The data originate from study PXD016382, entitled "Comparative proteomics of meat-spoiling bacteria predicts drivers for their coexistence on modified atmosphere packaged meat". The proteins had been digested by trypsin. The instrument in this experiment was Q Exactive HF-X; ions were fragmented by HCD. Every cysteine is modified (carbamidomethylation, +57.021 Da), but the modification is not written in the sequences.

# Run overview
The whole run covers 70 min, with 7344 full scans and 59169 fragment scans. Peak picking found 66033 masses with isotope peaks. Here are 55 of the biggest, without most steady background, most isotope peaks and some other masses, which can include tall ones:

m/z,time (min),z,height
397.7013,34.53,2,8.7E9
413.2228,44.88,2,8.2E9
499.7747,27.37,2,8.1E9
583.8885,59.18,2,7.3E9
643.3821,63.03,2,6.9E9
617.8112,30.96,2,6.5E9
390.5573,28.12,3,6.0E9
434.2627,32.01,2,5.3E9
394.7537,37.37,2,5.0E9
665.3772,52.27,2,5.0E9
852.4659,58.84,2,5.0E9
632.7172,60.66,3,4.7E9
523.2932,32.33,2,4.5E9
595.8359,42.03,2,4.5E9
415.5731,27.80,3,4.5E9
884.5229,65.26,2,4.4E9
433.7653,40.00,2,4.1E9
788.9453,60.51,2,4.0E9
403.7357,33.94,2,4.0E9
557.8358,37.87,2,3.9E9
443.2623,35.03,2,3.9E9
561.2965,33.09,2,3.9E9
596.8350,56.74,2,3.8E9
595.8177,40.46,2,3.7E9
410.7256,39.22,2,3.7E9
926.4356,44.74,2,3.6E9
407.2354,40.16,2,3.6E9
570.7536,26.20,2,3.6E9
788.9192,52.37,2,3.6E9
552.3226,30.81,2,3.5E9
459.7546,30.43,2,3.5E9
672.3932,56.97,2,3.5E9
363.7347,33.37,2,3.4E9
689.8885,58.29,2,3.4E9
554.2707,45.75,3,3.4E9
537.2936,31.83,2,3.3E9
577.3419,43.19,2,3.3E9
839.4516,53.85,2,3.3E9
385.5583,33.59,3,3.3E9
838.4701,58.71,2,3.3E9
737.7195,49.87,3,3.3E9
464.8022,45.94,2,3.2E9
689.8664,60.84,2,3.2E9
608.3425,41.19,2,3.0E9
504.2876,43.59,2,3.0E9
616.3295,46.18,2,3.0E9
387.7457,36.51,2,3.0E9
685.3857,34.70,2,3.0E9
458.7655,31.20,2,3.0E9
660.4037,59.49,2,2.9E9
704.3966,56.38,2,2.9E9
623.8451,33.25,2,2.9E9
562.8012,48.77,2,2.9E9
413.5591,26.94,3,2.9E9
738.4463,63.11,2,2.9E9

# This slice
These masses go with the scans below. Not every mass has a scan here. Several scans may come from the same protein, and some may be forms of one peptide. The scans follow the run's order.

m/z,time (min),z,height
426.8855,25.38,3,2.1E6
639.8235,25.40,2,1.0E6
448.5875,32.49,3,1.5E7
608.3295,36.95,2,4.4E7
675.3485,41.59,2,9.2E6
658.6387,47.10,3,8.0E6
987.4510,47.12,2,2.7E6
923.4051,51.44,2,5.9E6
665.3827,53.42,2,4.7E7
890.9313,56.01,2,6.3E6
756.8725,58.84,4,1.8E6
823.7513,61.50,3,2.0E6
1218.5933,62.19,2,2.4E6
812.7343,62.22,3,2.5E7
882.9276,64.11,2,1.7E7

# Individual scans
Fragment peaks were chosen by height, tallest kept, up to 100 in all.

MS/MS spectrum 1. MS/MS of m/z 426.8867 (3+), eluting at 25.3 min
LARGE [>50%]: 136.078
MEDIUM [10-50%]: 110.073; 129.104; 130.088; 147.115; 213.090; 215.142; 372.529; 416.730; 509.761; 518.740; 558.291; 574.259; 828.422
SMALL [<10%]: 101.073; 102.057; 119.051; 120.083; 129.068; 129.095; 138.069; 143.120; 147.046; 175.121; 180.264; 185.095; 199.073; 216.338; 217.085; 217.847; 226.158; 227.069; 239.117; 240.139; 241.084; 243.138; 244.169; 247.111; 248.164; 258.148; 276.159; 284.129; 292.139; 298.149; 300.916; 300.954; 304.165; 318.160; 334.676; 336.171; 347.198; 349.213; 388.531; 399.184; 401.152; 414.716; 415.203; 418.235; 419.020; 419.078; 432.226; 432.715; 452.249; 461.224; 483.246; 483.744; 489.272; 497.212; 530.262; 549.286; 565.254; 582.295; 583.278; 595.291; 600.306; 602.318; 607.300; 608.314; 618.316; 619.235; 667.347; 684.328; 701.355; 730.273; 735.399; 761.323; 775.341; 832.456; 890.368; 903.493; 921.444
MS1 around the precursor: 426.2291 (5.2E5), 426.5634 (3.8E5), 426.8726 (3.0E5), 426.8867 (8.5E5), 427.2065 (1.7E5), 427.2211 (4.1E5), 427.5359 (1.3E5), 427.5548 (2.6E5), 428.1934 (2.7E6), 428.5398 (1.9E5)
Sequence: YPDAPKEETTK [very high, 99%]
Peaks accounted for: 102.057 = E immonium, 129.104 = y1-H2O, 130.088 = y1-NH3, 136.078 = Y immonium, 147.115 = y1, 248.164 = y2, 284.129 = internal PDA, 349.213 = y3, 372.529 = y10+++, 416.730 = y7++, 452.249 = y8++, 509.761 = y9++, 549.286 = y10-H2O++, 558.291 = y10++, 607.300 = y5, 735.399 = y6, 832.456 = y7, 903.493 = y8

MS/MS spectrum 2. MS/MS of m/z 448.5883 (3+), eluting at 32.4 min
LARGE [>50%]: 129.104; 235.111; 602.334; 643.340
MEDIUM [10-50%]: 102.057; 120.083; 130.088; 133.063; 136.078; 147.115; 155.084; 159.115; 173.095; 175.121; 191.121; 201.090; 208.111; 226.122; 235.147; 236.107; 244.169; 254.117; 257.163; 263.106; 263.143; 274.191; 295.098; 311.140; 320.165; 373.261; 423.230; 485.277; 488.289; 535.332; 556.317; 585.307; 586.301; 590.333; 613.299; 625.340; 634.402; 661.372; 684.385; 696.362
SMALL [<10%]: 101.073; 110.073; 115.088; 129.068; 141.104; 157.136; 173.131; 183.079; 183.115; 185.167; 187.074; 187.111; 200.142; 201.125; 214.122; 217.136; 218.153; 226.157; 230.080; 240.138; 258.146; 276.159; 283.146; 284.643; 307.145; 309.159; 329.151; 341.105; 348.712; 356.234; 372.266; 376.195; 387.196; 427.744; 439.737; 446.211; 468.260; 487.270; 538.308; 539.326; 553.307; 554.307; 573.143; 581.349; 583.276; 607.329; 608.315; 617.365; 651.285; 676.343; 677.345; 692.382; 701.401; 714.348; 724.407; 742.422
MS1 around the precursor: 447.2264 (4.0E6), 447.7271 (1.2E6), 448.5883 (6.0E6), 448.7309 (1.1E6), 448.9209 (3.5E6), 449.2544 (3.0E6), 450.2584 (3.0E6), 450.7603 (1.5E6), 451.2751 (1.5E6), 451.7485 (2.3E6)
Sequence: KQVEASVNDVVR [very high, 99%]
Peaks accounted for: 101.073 = Q immonium, 102.057 = E immonium, 120.083 = b2-H2O++, 175.121 = y1, 240.138 = b2-NH3, 257.163 = b2, 258.146 = internal ASV, 274.191 = y2, 329.151 = internal VND, 356.234 = b3, 373.261 = y3, 485.277 = b4, 488.289 = y4, 538.308 = b5-H2O, 556.317 = b5, 585.307 = y5-NH3, 602.334 = y5, 625.340 = b6-H2O, 684.385 = y6-NH3, 701.401 = y6, 724.407 = b7-H2O, 742.422 = b7

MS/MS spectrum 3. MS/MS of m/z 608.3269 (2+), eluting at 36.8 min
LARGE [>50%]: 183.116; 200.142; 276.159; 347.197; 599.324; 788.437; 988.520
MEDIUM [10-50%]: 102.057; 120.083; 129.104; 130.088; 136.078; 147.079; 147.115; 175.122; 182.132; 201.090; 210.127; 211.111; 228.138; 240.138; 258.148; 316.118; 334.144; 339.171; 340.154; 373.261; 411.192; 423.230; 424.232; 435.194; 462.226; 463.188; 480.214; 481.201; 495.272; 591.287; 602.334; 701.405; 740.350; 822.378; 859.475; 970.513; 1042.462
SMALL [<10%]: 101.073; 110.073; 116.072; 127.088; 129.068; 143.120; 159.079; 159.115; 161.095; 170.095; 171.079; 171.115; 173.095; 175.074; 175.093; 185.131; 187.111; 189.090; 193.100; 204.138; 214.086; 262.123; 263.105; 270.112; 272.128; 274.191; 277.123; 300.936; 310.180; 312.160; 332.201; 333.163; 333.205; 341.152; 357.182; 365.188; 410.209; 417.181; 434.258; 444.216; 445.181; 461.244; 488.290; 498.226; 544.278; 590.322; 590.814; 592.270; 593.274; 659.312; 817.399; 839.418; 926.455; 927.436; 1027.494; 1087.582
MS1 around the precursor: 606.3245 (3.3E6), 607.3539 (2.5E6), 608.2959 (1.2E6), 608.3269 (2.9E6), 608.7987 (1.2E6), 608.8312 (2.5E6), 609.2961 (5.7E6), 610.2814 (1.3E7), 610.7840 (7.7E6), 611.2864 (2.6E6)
Compared with scan 2, this peptide measures about 128.10 Da lighter. The peaks in common include that scan's y1, y2, y3, y4, y5 and y6. Shifted by that mass: that scan's b3 to 228.138 (b2 here), b4 to 357.182 (b3 here).
Sequence: QVEASVNDVVR [very high, 99%]
Peaks accounted for: 101.073 = a1, 102.057 = E immonium, 159.079 = internal AS, 159.115 = internal SV-CO, 173.095 = internal EA-CO, 175.122 = y1, 187.111 = internal SV, 200.142 = a2, 201.090 = internal EA, 210.127 = b2-H2O, 211.111 = b2-NH3, 228.138 = b2, 240.138 = internal ASV-H2O, 258.148 = internal ASV, 274.191 = y2, 339.171 = b3-H2O, 340.154 = b3-NH3, 357.182 = b3, 373.261 = y3, 410.209 = b4-H2O, 411.192 = b4-NH3, 488.290 = y4, 498.226 = b5-NH3, 599.324 = parent-H2O++, 602.334 = y5, 701.405 = y6, 788.437 = y7, 859.475 = y8, 970.513 = y9-H2O, 988.520 = y9, 1087.582 = y10

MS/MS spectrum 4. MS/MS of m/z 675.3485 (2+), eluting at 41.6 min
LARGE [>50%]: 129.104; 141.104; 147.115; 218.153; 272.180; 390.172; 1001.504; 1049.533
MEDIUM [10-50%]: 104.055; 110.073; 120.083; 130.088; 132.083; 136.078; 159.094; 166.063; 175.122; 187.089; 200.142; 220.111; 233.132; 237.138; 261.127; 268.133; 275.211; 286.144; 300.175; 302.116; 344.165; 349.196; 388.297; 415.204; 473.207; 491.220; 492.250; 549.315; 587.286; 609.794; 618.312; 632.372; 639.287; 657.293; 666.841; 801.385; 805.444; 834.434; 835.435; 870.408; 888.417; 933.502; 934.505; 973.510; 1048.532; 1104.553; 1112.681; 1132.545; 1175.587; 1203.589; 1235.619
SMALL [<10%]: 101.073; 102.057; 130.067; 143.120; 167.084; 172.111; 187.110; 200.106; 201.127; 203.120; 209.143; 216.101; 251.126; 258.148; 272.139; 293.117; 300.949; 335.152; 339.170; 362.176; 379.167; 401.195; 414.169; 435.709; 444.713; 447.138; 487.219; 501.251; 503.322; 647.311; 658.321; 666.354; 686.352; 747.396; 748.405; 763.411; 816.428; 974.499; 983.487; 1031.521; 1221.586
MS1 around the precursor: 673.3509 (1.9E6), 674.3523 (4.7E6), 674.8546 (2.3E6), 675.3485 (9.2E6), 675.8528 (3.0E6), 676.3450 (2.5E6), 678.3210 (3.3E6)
Sequence: RDLSDVDSIMAK [very high, 99%]
Peaks accounted for: 104.055 = M immonium, 129.104 = y1-H2O, 130.088 = y1-NH3, 147.115 = y1, 200.142 = y2-H2O, 201.127 = y2-NH3, 218.153 = y2, 272.139 = b2, 349.196 = y3, 401.195 = b7++, 435.709 = b8-H2O++, 444.713 = b8++, 492.250 = b9-H2O++, 501.251 = b9++, 549.315 = y5, 587.286 = b5, 647.311 = y6-NH3, 666.841 = parent-NH3++, 686.352 = b6, 763.411 = y7, 801.385 = b7, 870.408 = b8-H2O, 888.417 = b8, 973.510 = a9, 983.487 = b9-H2O, 1001.504 = b9, 1104.553 = a10, 1132.545 = b10, 1175.587 = y11-H2O, 1203.589 = b11
Further peaks fit a co-eluting peptide: LWDVSDEDLKK/2 at m/z 674.35, with 275.211 = y2, 300.175 = b2, 388.297 = y3, 415.204 = b3, 503.322 = y4, 632.372 = y5, 747.396 = y6, 834.434 = y7, 933.502 = y8, 1048.532 = y9

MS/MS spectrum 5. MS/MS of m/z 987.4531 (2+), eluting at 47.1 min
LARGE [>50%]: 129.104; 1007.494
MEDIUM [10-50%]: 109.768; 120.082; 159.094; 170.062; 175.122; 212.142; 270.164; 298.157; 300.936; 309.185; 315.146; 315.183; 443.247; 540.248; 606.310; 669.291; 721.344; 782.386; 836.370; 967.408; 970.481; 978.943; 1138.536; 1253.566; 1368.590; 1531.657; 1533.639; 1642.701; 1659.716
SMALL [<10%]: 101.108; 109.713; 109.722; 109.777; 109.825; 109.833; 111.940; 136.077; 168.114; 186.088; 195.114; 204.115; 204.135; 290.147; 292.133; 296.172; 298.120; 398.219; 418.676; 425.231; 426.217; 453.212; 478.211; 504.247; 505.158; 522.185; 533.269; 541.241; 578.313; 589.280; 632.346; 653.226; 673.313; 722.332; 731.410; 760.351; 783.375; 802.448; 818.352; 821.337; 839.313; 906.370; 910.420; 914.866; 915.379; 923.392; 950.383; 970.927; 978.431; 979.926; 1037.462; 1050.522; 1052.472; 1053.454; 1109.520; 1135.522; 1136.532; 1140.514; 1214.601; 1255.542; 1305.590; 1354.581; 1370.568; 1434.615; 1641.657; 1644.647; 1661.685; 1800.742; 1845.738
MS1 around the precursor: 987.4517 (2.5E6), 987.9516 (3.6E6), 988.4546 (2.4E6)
Sequence: KWQYDDMPQLESYDR [very high, 99%]
Peaks accounted for: 101.108 = a1, 136.077 = Y immonium, 159.094 = W immonium, 175.122 = y1, 290.147 = y2, 292.133 = internal QY, 298.157 = b2-NH3, 315.146 = internal WQ, 315.183 = b2, 425.231 = b3-H2O, 426.217 = b3-NH3, 443.247 = b3, 453.212 = y3, 478.211 = internal WQY, 504.247 = y8++, 522.185 = internal QYDD, 540.248 = y4, 578.313 = a4, 589.280 = b4-NH3, 606.310 = b4, 669.291 = y5, 721.344 = b5, 782.386 = y6, 818.352 = b6-H2O, 821.337 = y13-H2O++, 836.370 = b6, 910.420 = y7, 914.866 = y14-NH3++, 923.392 = y14++, 950.383 = b7-NH3, 967.408 = b7, 978.431 = parent-H2O++, 978.943 = parent-NH3++, 1007.494 = y8, 1138.536 = y9, 1253.566 = y10, 1305.590 = b10, 1368.590 = y11, 1434.615 = b11, 1531.657 = y12, 1641.657 = y13-H2O, 1642.701 = y13-NH3, 1659.716 = y13

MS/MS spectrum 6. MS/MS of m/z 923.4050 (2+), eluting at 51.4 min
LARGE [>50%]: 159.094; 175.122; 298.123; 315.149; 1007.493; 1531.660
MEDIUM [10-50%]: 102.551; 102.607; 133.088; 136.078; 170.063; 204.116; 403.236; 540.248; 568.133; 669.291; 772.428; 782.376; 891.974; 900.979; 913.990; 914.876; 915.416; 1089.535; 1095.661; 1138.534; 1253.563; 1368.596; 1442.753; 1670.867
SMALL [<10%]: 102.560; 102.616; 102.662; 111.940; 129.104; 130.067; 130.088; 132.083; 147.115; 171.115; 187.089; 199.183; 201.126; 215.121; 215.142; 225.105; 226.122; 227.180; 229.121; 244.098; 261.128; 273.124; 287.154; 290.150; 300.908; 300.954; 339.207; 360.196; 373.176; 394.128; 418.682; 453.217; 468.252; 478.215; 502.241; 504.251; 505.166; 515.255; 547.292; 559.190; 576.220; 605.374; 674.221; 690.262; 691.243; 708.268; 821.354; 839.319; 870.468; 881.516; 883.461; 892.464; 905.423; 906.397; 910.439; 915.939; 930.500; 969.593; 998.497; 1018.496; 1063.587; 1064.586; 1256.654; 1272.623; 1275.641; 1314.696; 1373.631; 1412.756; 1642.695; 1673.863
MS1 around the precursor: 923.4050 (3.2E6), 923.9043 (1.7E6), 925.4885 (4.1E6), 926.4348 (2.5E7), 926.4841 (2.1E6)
Against scan 5, the neutral mass is about 128.10 Da lighter. The peaks in common include that scan's y6, y7, y8, y8++, y9, y10, y11 and y12. Shifted by that mass: that scan's b3 to 315.149 (b2 here), b4 to 478.215 (b3 here), b6 to 708.268 (b5 here), b7 to 839.319 (b6 here).
Sequence: WQYDDMPQLESYDR [very high, 99%]
Peaks accounted for: 136.078 = Y immonium, 159.094 = W immonium, 175.122 = y1, 226.122 = internal PQ, 273.124 = y2-NH3, 287.154 = a2, 290.150 = y2, 298.123 = b2-NH3, 315.149 = b2, 339.207 = internal PQL, 394.128 = internal YDD, 453.217 = y3, 468.252 = internal PQLE, 478.215 = b3, 504.251 = y8++, 540.248 = y4, 576.220 = b4-NH3, 669.291 = y5, 690.262 = b5-H2O, 691.243 = b5-NH3, 708.268 = b5, 782.376 = y6, 821.354 = y13-H2O++, 839.319 = b6, 910.439 = y7, 1007.493 = y8, 1138.534 = y9, 1253.563 = y10, 1368.596 = y11, 1531.660 = y12, 1642.695 = y13-NH3

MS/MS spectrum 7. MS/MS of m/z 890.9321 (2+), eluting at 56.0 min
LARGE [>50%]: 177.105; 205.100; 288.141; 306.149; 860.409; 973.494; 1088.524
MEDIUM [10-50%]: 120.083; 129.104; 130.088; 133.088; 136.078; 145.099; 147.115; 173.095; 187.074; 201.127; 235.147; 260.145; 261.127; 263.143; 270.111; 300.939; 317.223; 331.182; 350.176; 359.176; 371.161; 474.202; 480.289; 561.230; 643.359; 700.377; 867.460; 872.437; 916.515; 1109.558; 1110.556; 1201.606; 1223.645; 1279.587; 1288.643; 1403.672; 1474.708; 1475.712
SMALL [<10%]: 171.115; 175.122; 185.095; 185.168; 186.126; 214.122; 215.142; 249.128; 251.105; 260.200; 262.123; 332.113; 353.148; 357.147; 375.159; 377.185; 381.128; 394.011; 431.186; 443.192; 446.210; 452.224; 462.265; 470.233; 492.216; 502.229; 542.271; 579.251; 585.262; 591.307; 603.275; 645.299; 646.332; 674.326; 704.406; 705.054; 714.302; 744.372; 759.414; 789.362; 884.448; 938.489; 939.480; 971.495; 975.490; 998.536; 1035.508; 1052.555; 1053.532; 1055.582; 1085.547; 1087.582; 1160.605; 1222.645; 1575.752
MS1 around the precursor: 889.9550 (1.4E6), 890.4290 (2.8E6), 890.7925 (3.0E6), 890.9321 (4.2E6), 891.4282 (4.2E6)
Sequence: GFTADSLDICGYYGLK via the M+1 peak [high, 90%]
Peaks accounted for: 120.083 = F immonium, 129.104 = y1-H2O, 130.088 = y1-NH3, 136.078 = Y immonium, 145.099 = internal TA-CO, 147.115 = y1, 171.115 = internal GL, 173.095 = internal TA, 177.105 = a2, 187.074 = internal AD, 201.127 = internal SL, 205.100 = b2, 249.128 = internal FT, 260.200 = y2, 288.141 = b3-H2O, 306.149 = b3, 317.223 = y3, 359.176 = b4-H2O, 375.159 = internal TADS, 377.185 = b4, 381.128 = internal CGY, 431.186 = internal DSLD, 474.202 = b5-H2O, 480.289 = y4, 492.216 = b5, 579.251 = b6, 643.359 = y5, 674.326 = b7-H2O, 700.377 = y6, 860.409 = y7, 973.494 = y8, 1088.524 = y9, 1201.606 = y10, 1288.643 = y11, 1403.672 = y12, 1474.708 = y13, 1475.712 = y13 isotope, 1575.752 = y14

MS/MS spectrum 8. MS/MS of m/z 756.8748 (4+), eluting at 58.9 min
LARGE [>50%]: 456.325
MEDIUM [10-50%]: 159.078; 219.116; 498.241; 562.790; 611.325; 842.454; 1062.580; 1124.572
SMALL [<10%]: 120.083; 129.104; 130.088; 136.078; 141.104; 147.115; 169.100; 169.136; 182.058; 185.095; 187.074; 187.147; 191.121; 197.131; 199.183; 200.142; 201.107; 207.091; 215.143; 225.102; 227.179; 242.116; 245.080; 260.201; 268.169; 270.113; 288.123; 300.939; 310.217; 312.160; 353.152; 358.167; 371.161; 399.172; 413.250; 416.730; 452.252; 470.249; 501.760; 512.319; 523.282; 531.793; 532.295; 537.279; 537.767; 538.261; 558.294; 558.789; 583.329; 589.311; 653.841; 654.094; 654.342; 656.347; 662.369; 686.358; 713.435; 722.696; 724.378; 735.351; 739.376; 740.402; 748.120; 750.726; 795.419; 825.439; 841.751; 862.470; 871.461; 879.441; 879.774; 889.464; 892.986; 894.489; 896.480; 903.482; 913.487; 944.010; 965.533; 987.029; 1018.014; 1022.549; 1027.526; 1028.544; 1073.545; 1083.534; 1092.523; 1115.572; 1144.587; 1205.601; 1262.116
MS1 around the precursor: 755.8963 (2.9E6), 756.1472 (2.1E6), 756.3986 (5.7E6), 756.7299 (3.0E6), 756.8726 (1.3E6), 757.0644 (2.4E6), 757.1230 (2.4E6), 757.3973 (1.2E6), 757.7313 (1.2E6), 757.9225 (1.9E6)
Relative to scan 1, this peptide measures about 1745.83 Da heavier. Recurring here: scan 1's y1, y7++, y8, y8++ and y10++.
Sequence: DATTLDELMEQLEEKYPDAPKEETTK [high, 90%]
Peaks accounted for: 129.104 = y1-H2O, 130.088 = y1-NH3, 136.078 = Y immonium, 147.115 = y1, 159.078 = a2, 187.074 = b2, 270.113 = b3-H2O, 288.123 = b3, 371.161 = b4-H2O, 416.730 = y7++, 452.252 = y8++, 558.294 = y10++, 722.696 = y18+++, 841.751 = y21+++, 879.441 = y22+++, 879.774 = y22+++ isotope, 889.464 = y15++, 903.482 = y8, 1018.014 = y17++, 1083.534 = y18++, 1115.572 = y10, 1262.116 = y21++

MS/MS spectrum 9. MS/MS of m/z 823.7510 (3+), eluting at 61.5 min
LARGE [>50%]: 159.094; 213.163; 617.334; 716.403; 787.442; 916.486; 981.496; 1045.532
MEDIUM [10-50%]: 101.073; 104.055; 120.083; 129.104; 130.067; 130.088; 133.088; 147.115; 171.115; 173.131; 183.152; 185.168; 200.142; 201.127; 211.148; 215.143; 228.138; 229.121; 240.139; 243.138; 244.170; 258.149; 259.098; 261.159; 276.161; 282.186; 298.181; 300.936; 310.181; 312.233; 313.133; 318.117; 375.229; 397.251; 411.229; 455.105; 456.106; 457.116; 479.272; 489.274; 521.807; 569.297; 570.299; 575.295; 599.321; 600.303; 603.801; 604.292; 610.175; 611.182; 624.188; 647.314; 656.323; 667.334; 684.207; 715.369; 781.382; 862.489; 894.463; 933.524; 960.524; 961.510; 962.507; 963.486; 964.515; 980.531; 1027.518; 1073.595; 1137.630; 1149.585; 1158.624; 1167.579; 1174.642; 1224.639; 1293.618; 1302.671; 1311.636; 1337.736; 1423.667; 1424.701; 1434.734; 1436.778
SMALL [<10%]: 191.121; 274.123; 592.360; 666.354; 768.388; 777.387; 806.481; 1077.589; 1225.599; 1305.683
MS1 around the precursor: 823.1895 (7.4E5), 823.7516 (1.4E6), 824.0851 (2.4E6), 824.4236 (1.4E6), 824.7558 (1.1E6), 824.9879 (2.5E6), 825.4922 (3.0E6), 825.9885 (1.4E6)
Sequence: MGEVLHNLSWGSIEEAVQNVEK [very high, 99%]
Peaks accounted for: 101.073 = Q immonium, 104.055 = M immonium, 129.104 = y1-H2O, 130.088 = y1-NH3, 147.115 = y1, 159.094 = W immonium, 171.115 = internal AV, 173.131 = internal LS-CO, 185.168 = internal VL-CO, 200.142 = internal NL-CO, 201.127 = internal LS, 213.163 = internal VL, 215.143 = internal IE-CO, 228.138 = internal NL, 229.121 = internal EV, 243.138 = internal IE, 258.149 = y2-H2O, 259.098 = internal EE, 274.123 = internal SW, 276.161 = y2, 318.117 = b3, 375.229 = y3, 479.272 = internal EVLH, 489.274 = y4, 599.321 = y5-H2O, 600.303 = y5-NH3, 603.801 = b11-H2O++, 604.292 = b11-NH3++, 617.334 = y5, 647.314 = b12-H2O++, 656.323 = b12++, 667.334 = b6, 716.403 = y6, 768.388 = b14-H2O++, 777.387 = b14++, 781.382 = b7, 787.442 = y7, 894.463 = b8, 916.486 = y8, 963.486 = b9-H2O, 981.496 = b9, 1027.518 = y9-H2O, 1045.532 = y9, 1158.624 = y10, 1167.579 = b10, 1293.618 = b12-H2O, 1302.671 = y12, 1311.636 = b12

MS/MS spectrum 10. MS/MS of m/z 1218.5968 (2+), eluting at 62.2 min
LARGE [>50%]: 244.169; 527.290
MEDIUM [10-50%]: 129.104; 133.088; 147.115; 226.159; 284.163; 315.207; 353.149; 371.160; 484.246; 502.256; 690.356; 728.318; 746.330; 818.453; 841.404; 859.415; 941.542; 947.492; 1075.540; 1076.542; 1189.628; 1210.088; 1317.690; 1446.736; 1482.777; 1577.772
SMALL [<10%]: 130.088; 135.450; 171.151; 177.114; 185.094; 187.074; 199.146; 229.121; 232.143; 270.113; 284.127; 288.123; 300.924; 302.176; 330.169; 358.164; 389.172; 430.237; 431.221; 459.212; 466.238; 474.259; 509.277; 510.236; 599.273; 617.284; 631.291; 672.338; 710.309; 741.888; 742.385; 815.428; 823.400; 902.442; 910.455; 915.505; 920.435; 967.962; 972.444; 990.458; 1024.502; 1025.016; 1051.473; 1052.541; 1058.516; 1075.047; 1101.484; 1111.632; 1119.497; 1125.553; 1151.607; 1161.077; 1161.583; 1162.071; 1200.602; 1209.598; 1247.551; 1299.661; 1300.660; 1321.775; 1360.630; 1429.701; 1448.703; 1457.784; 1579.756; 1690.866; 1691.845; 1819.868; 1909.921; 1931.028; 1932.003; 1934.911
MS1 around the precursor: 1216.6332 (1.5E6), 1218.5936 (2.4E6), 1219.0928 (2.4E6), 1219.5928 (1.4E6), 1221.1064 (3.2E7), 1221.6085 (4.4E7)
Compared with scan 8, the neutral mass is about 588.29 Da lighter. The peaks in common include scan 8's b2, b3 and y1. Shifted by that mass, divided by the ion's charge: scan 8's y10 to 527.290 (y5 here), y21++ to 967.962 (y16++ here).
Sequence: DATTLDELMEQLEEKYPDAPK [very high, 99%]
Peaks accounted for: 129.104 = y1-H2O, 130.088 = y1-NH3, 147.115 = y1, 187.074 = b2, 226.159 = y2-H2O, 229.121 = internal LD, 244.169 = y2, 270.113 = b3-H2O, 284.127 = internal PDA, 288.123 = b3, 315.207 = y3, 330.169 = internal TLD, 358.164 = internal LDE, 371.160 = b4-H2O, 389.172 = b4, 430.237 = y4, 431.221 = internal TTLD, 459.212 = internal TLDE, 474.259 = a5, 484.246 = b5-H2O, 502.256 = b5, 509.277 = y5-H2O, 527.290 = y5, 599.273 = b6-H2O, 617.284 = b6, 672.338 = y6-H2O, 690.356 = y6, 728.318 = b7-H2O, 746.330 = b7, 818.453 = y7, 841.404 = b8-H2O, 859.415 = b8, 910.455 = y15++, 947.492 = y8, 967.962 = y16++, 972.444 = b9-H2O, 990.458 = b9, 1024.502 = y17++, 1058.516 = y9-H2O, 1075.047 = y18++, 1075.540 = y18++ isotope, 1076.542 = y9, 1101.484 = b10-H2O, 1119.497 = b10, 1125.553 = y19++, 1161.077 = y20++, 1161.583 = y20++ isotope, 1189.628 = y10, 1209.598 = parent-H2O++, 1210.088 = parent-NH3++, 1247.551 = b11, 1299.661 = y11-H2O, 1300.660 = y11-NH3, 1317.690 = y11, 1360.630 = b12, 1429.701 = y12-NH3, 1446.736 = y12, 1577.772 = y13, 1690.866 = y14, 1909.921 = b16, 1934.911 = y16

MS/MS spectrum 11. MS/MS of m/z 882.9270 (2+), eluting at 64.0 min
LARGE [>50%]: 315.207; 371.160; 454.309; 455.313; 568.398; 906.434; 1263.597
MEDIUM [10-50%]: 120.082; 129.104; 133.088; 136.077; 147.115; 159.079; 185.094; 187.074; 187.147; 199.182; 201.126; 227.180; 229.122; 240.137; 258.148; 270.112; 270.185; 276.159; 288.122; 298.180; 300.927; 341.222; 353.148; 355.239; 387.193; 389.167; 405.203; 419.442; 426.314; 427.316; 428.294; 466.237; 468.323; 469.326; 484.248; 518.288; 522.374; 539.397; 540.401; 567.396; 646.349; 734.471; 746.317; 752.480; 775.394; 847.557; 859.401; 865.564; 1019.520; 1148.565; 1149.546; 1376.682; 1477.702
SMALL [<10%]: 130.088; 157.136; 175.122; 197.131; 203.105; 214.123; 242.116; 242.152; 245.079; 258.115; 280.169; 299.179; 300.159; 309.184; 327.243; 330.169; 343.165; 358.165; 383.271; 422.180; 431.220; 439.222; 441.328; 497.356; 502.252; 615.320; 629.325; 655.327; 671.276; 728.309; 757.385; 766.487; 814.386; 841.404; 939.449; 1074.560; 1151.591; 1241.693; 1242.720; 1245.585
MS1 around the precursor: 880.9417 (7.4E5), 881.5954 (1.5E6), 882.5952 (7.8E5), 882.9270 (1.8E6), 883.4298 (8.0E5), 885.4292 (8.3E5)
Compared with scan 10, this peptide measures about 671.34 Da lighter. The peaks in common include that scan's b2, b3, b4, b5 and y1. Moved by the same mass: scan 10's y8 to 276.159 (y2 here), y9 to 405.203 (y3 here), y10 to 518.288 (y4 here), y11 to 646.349 (y5 here), y12 to 775.394 (y6 here).
Sequence: DATTLDELMEQLEEK [very high, 99%]
Peaks accounted for: 129.104 = y1-H2O, 130.088 = y1-NH3, 147.115 = y1, 159.079 = a2, 187.074 = b2, 258.148 = y2-H2O, 270.112 = b3-H2O, 276.159 = y2, 288.122 = b3, 330.169 = internal TLD, 358.165 = internal LDE, 371.160 = b4-H2O, 387.193 = y3-H2O, 389.167 = b4, 405.203 = y3, 431.220 = internal TTLD, 484.248 = b5-H2O, 502.252 = b5, 518.288 = y4, 629.325 = y5-NH3, 646.349 = y5, 757.385 = y6-H2O, 775.394 = y6, 841.404 = b8-H2O, 906.434 = y7, 1019.520 = y8, 1148.565 = y9, 1245.585 = y10-H2O, 1263.597 = y10, 1376.682 = y11

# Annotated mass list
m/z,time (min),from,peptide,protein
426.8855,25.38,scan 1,YPDAPKEETTK,PspA/IM30 family protein (A0A1D2LEC2)
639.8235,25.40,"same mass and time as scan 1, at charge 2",YPDAPKEETTK,PspA/IM30 family protein (A0A1D2LEC2)
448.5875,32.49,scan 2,KQVEASVNDVVR,PspA/IM30 family protein (A0A1D2LEC2)
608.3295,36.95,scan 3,QVEASVNDVVR,PspA/IM30 family protein (A0A1D2LEC2)
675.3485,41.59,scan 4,RDLSDVDSIMAK,PspA/IM30 family protein (A0A1D2LEC2)
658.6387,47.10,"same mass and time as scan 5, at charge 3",KWQYDDMPQLESYDR,PspA/IM30 family protein (A0A1D2LEC2)
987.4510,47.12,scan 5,KWQYDDMPQLESYDR,PspA/IM30 family protein (A0A1D2LEC2)
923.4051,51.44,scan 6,WQYDDMPQLESYDR,PspA/IM30 family protein (A0A1D2LEC2)
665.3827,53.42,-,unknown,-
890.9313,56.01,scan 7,GFTADSLDICGYYGLK via the M+1 peak,-
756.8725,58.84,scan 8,DATTLDELMEQLEEKYPDAPKEETTK,PspA/IM30 family protein (A0A1D2LEC2)
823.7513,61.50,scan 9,MGEVLHNLSWGSIEEAVQNVEK,PspA/IM30 family protein (A0A1D2LEC2)
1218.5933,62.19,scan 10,DATTLDELMEQLEEKYPDAPK,PspA/IM30 family protein (A0A1D2LEC2)
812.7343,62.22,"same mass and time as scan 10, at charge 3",DATTLDELMEQLEEKYPDAPK,PspA/IM30 family protein (A0A1D2LEC2)
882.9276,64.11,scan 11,DATTLDELMEQLEEK,PspA/IM30 family protein (A0A1D2LEC2)

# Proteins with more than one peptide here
- Scans 1, 2, 3, 4, 5, 6, 8, 9, 10 and 11: 10 peptides of PspA/IM30 family protein (CNY62_08610, A0A1D2LEC2). These scans cover residues 17-28, 36-50, 57-68, 171-192 and 206-231 of its 241 residues.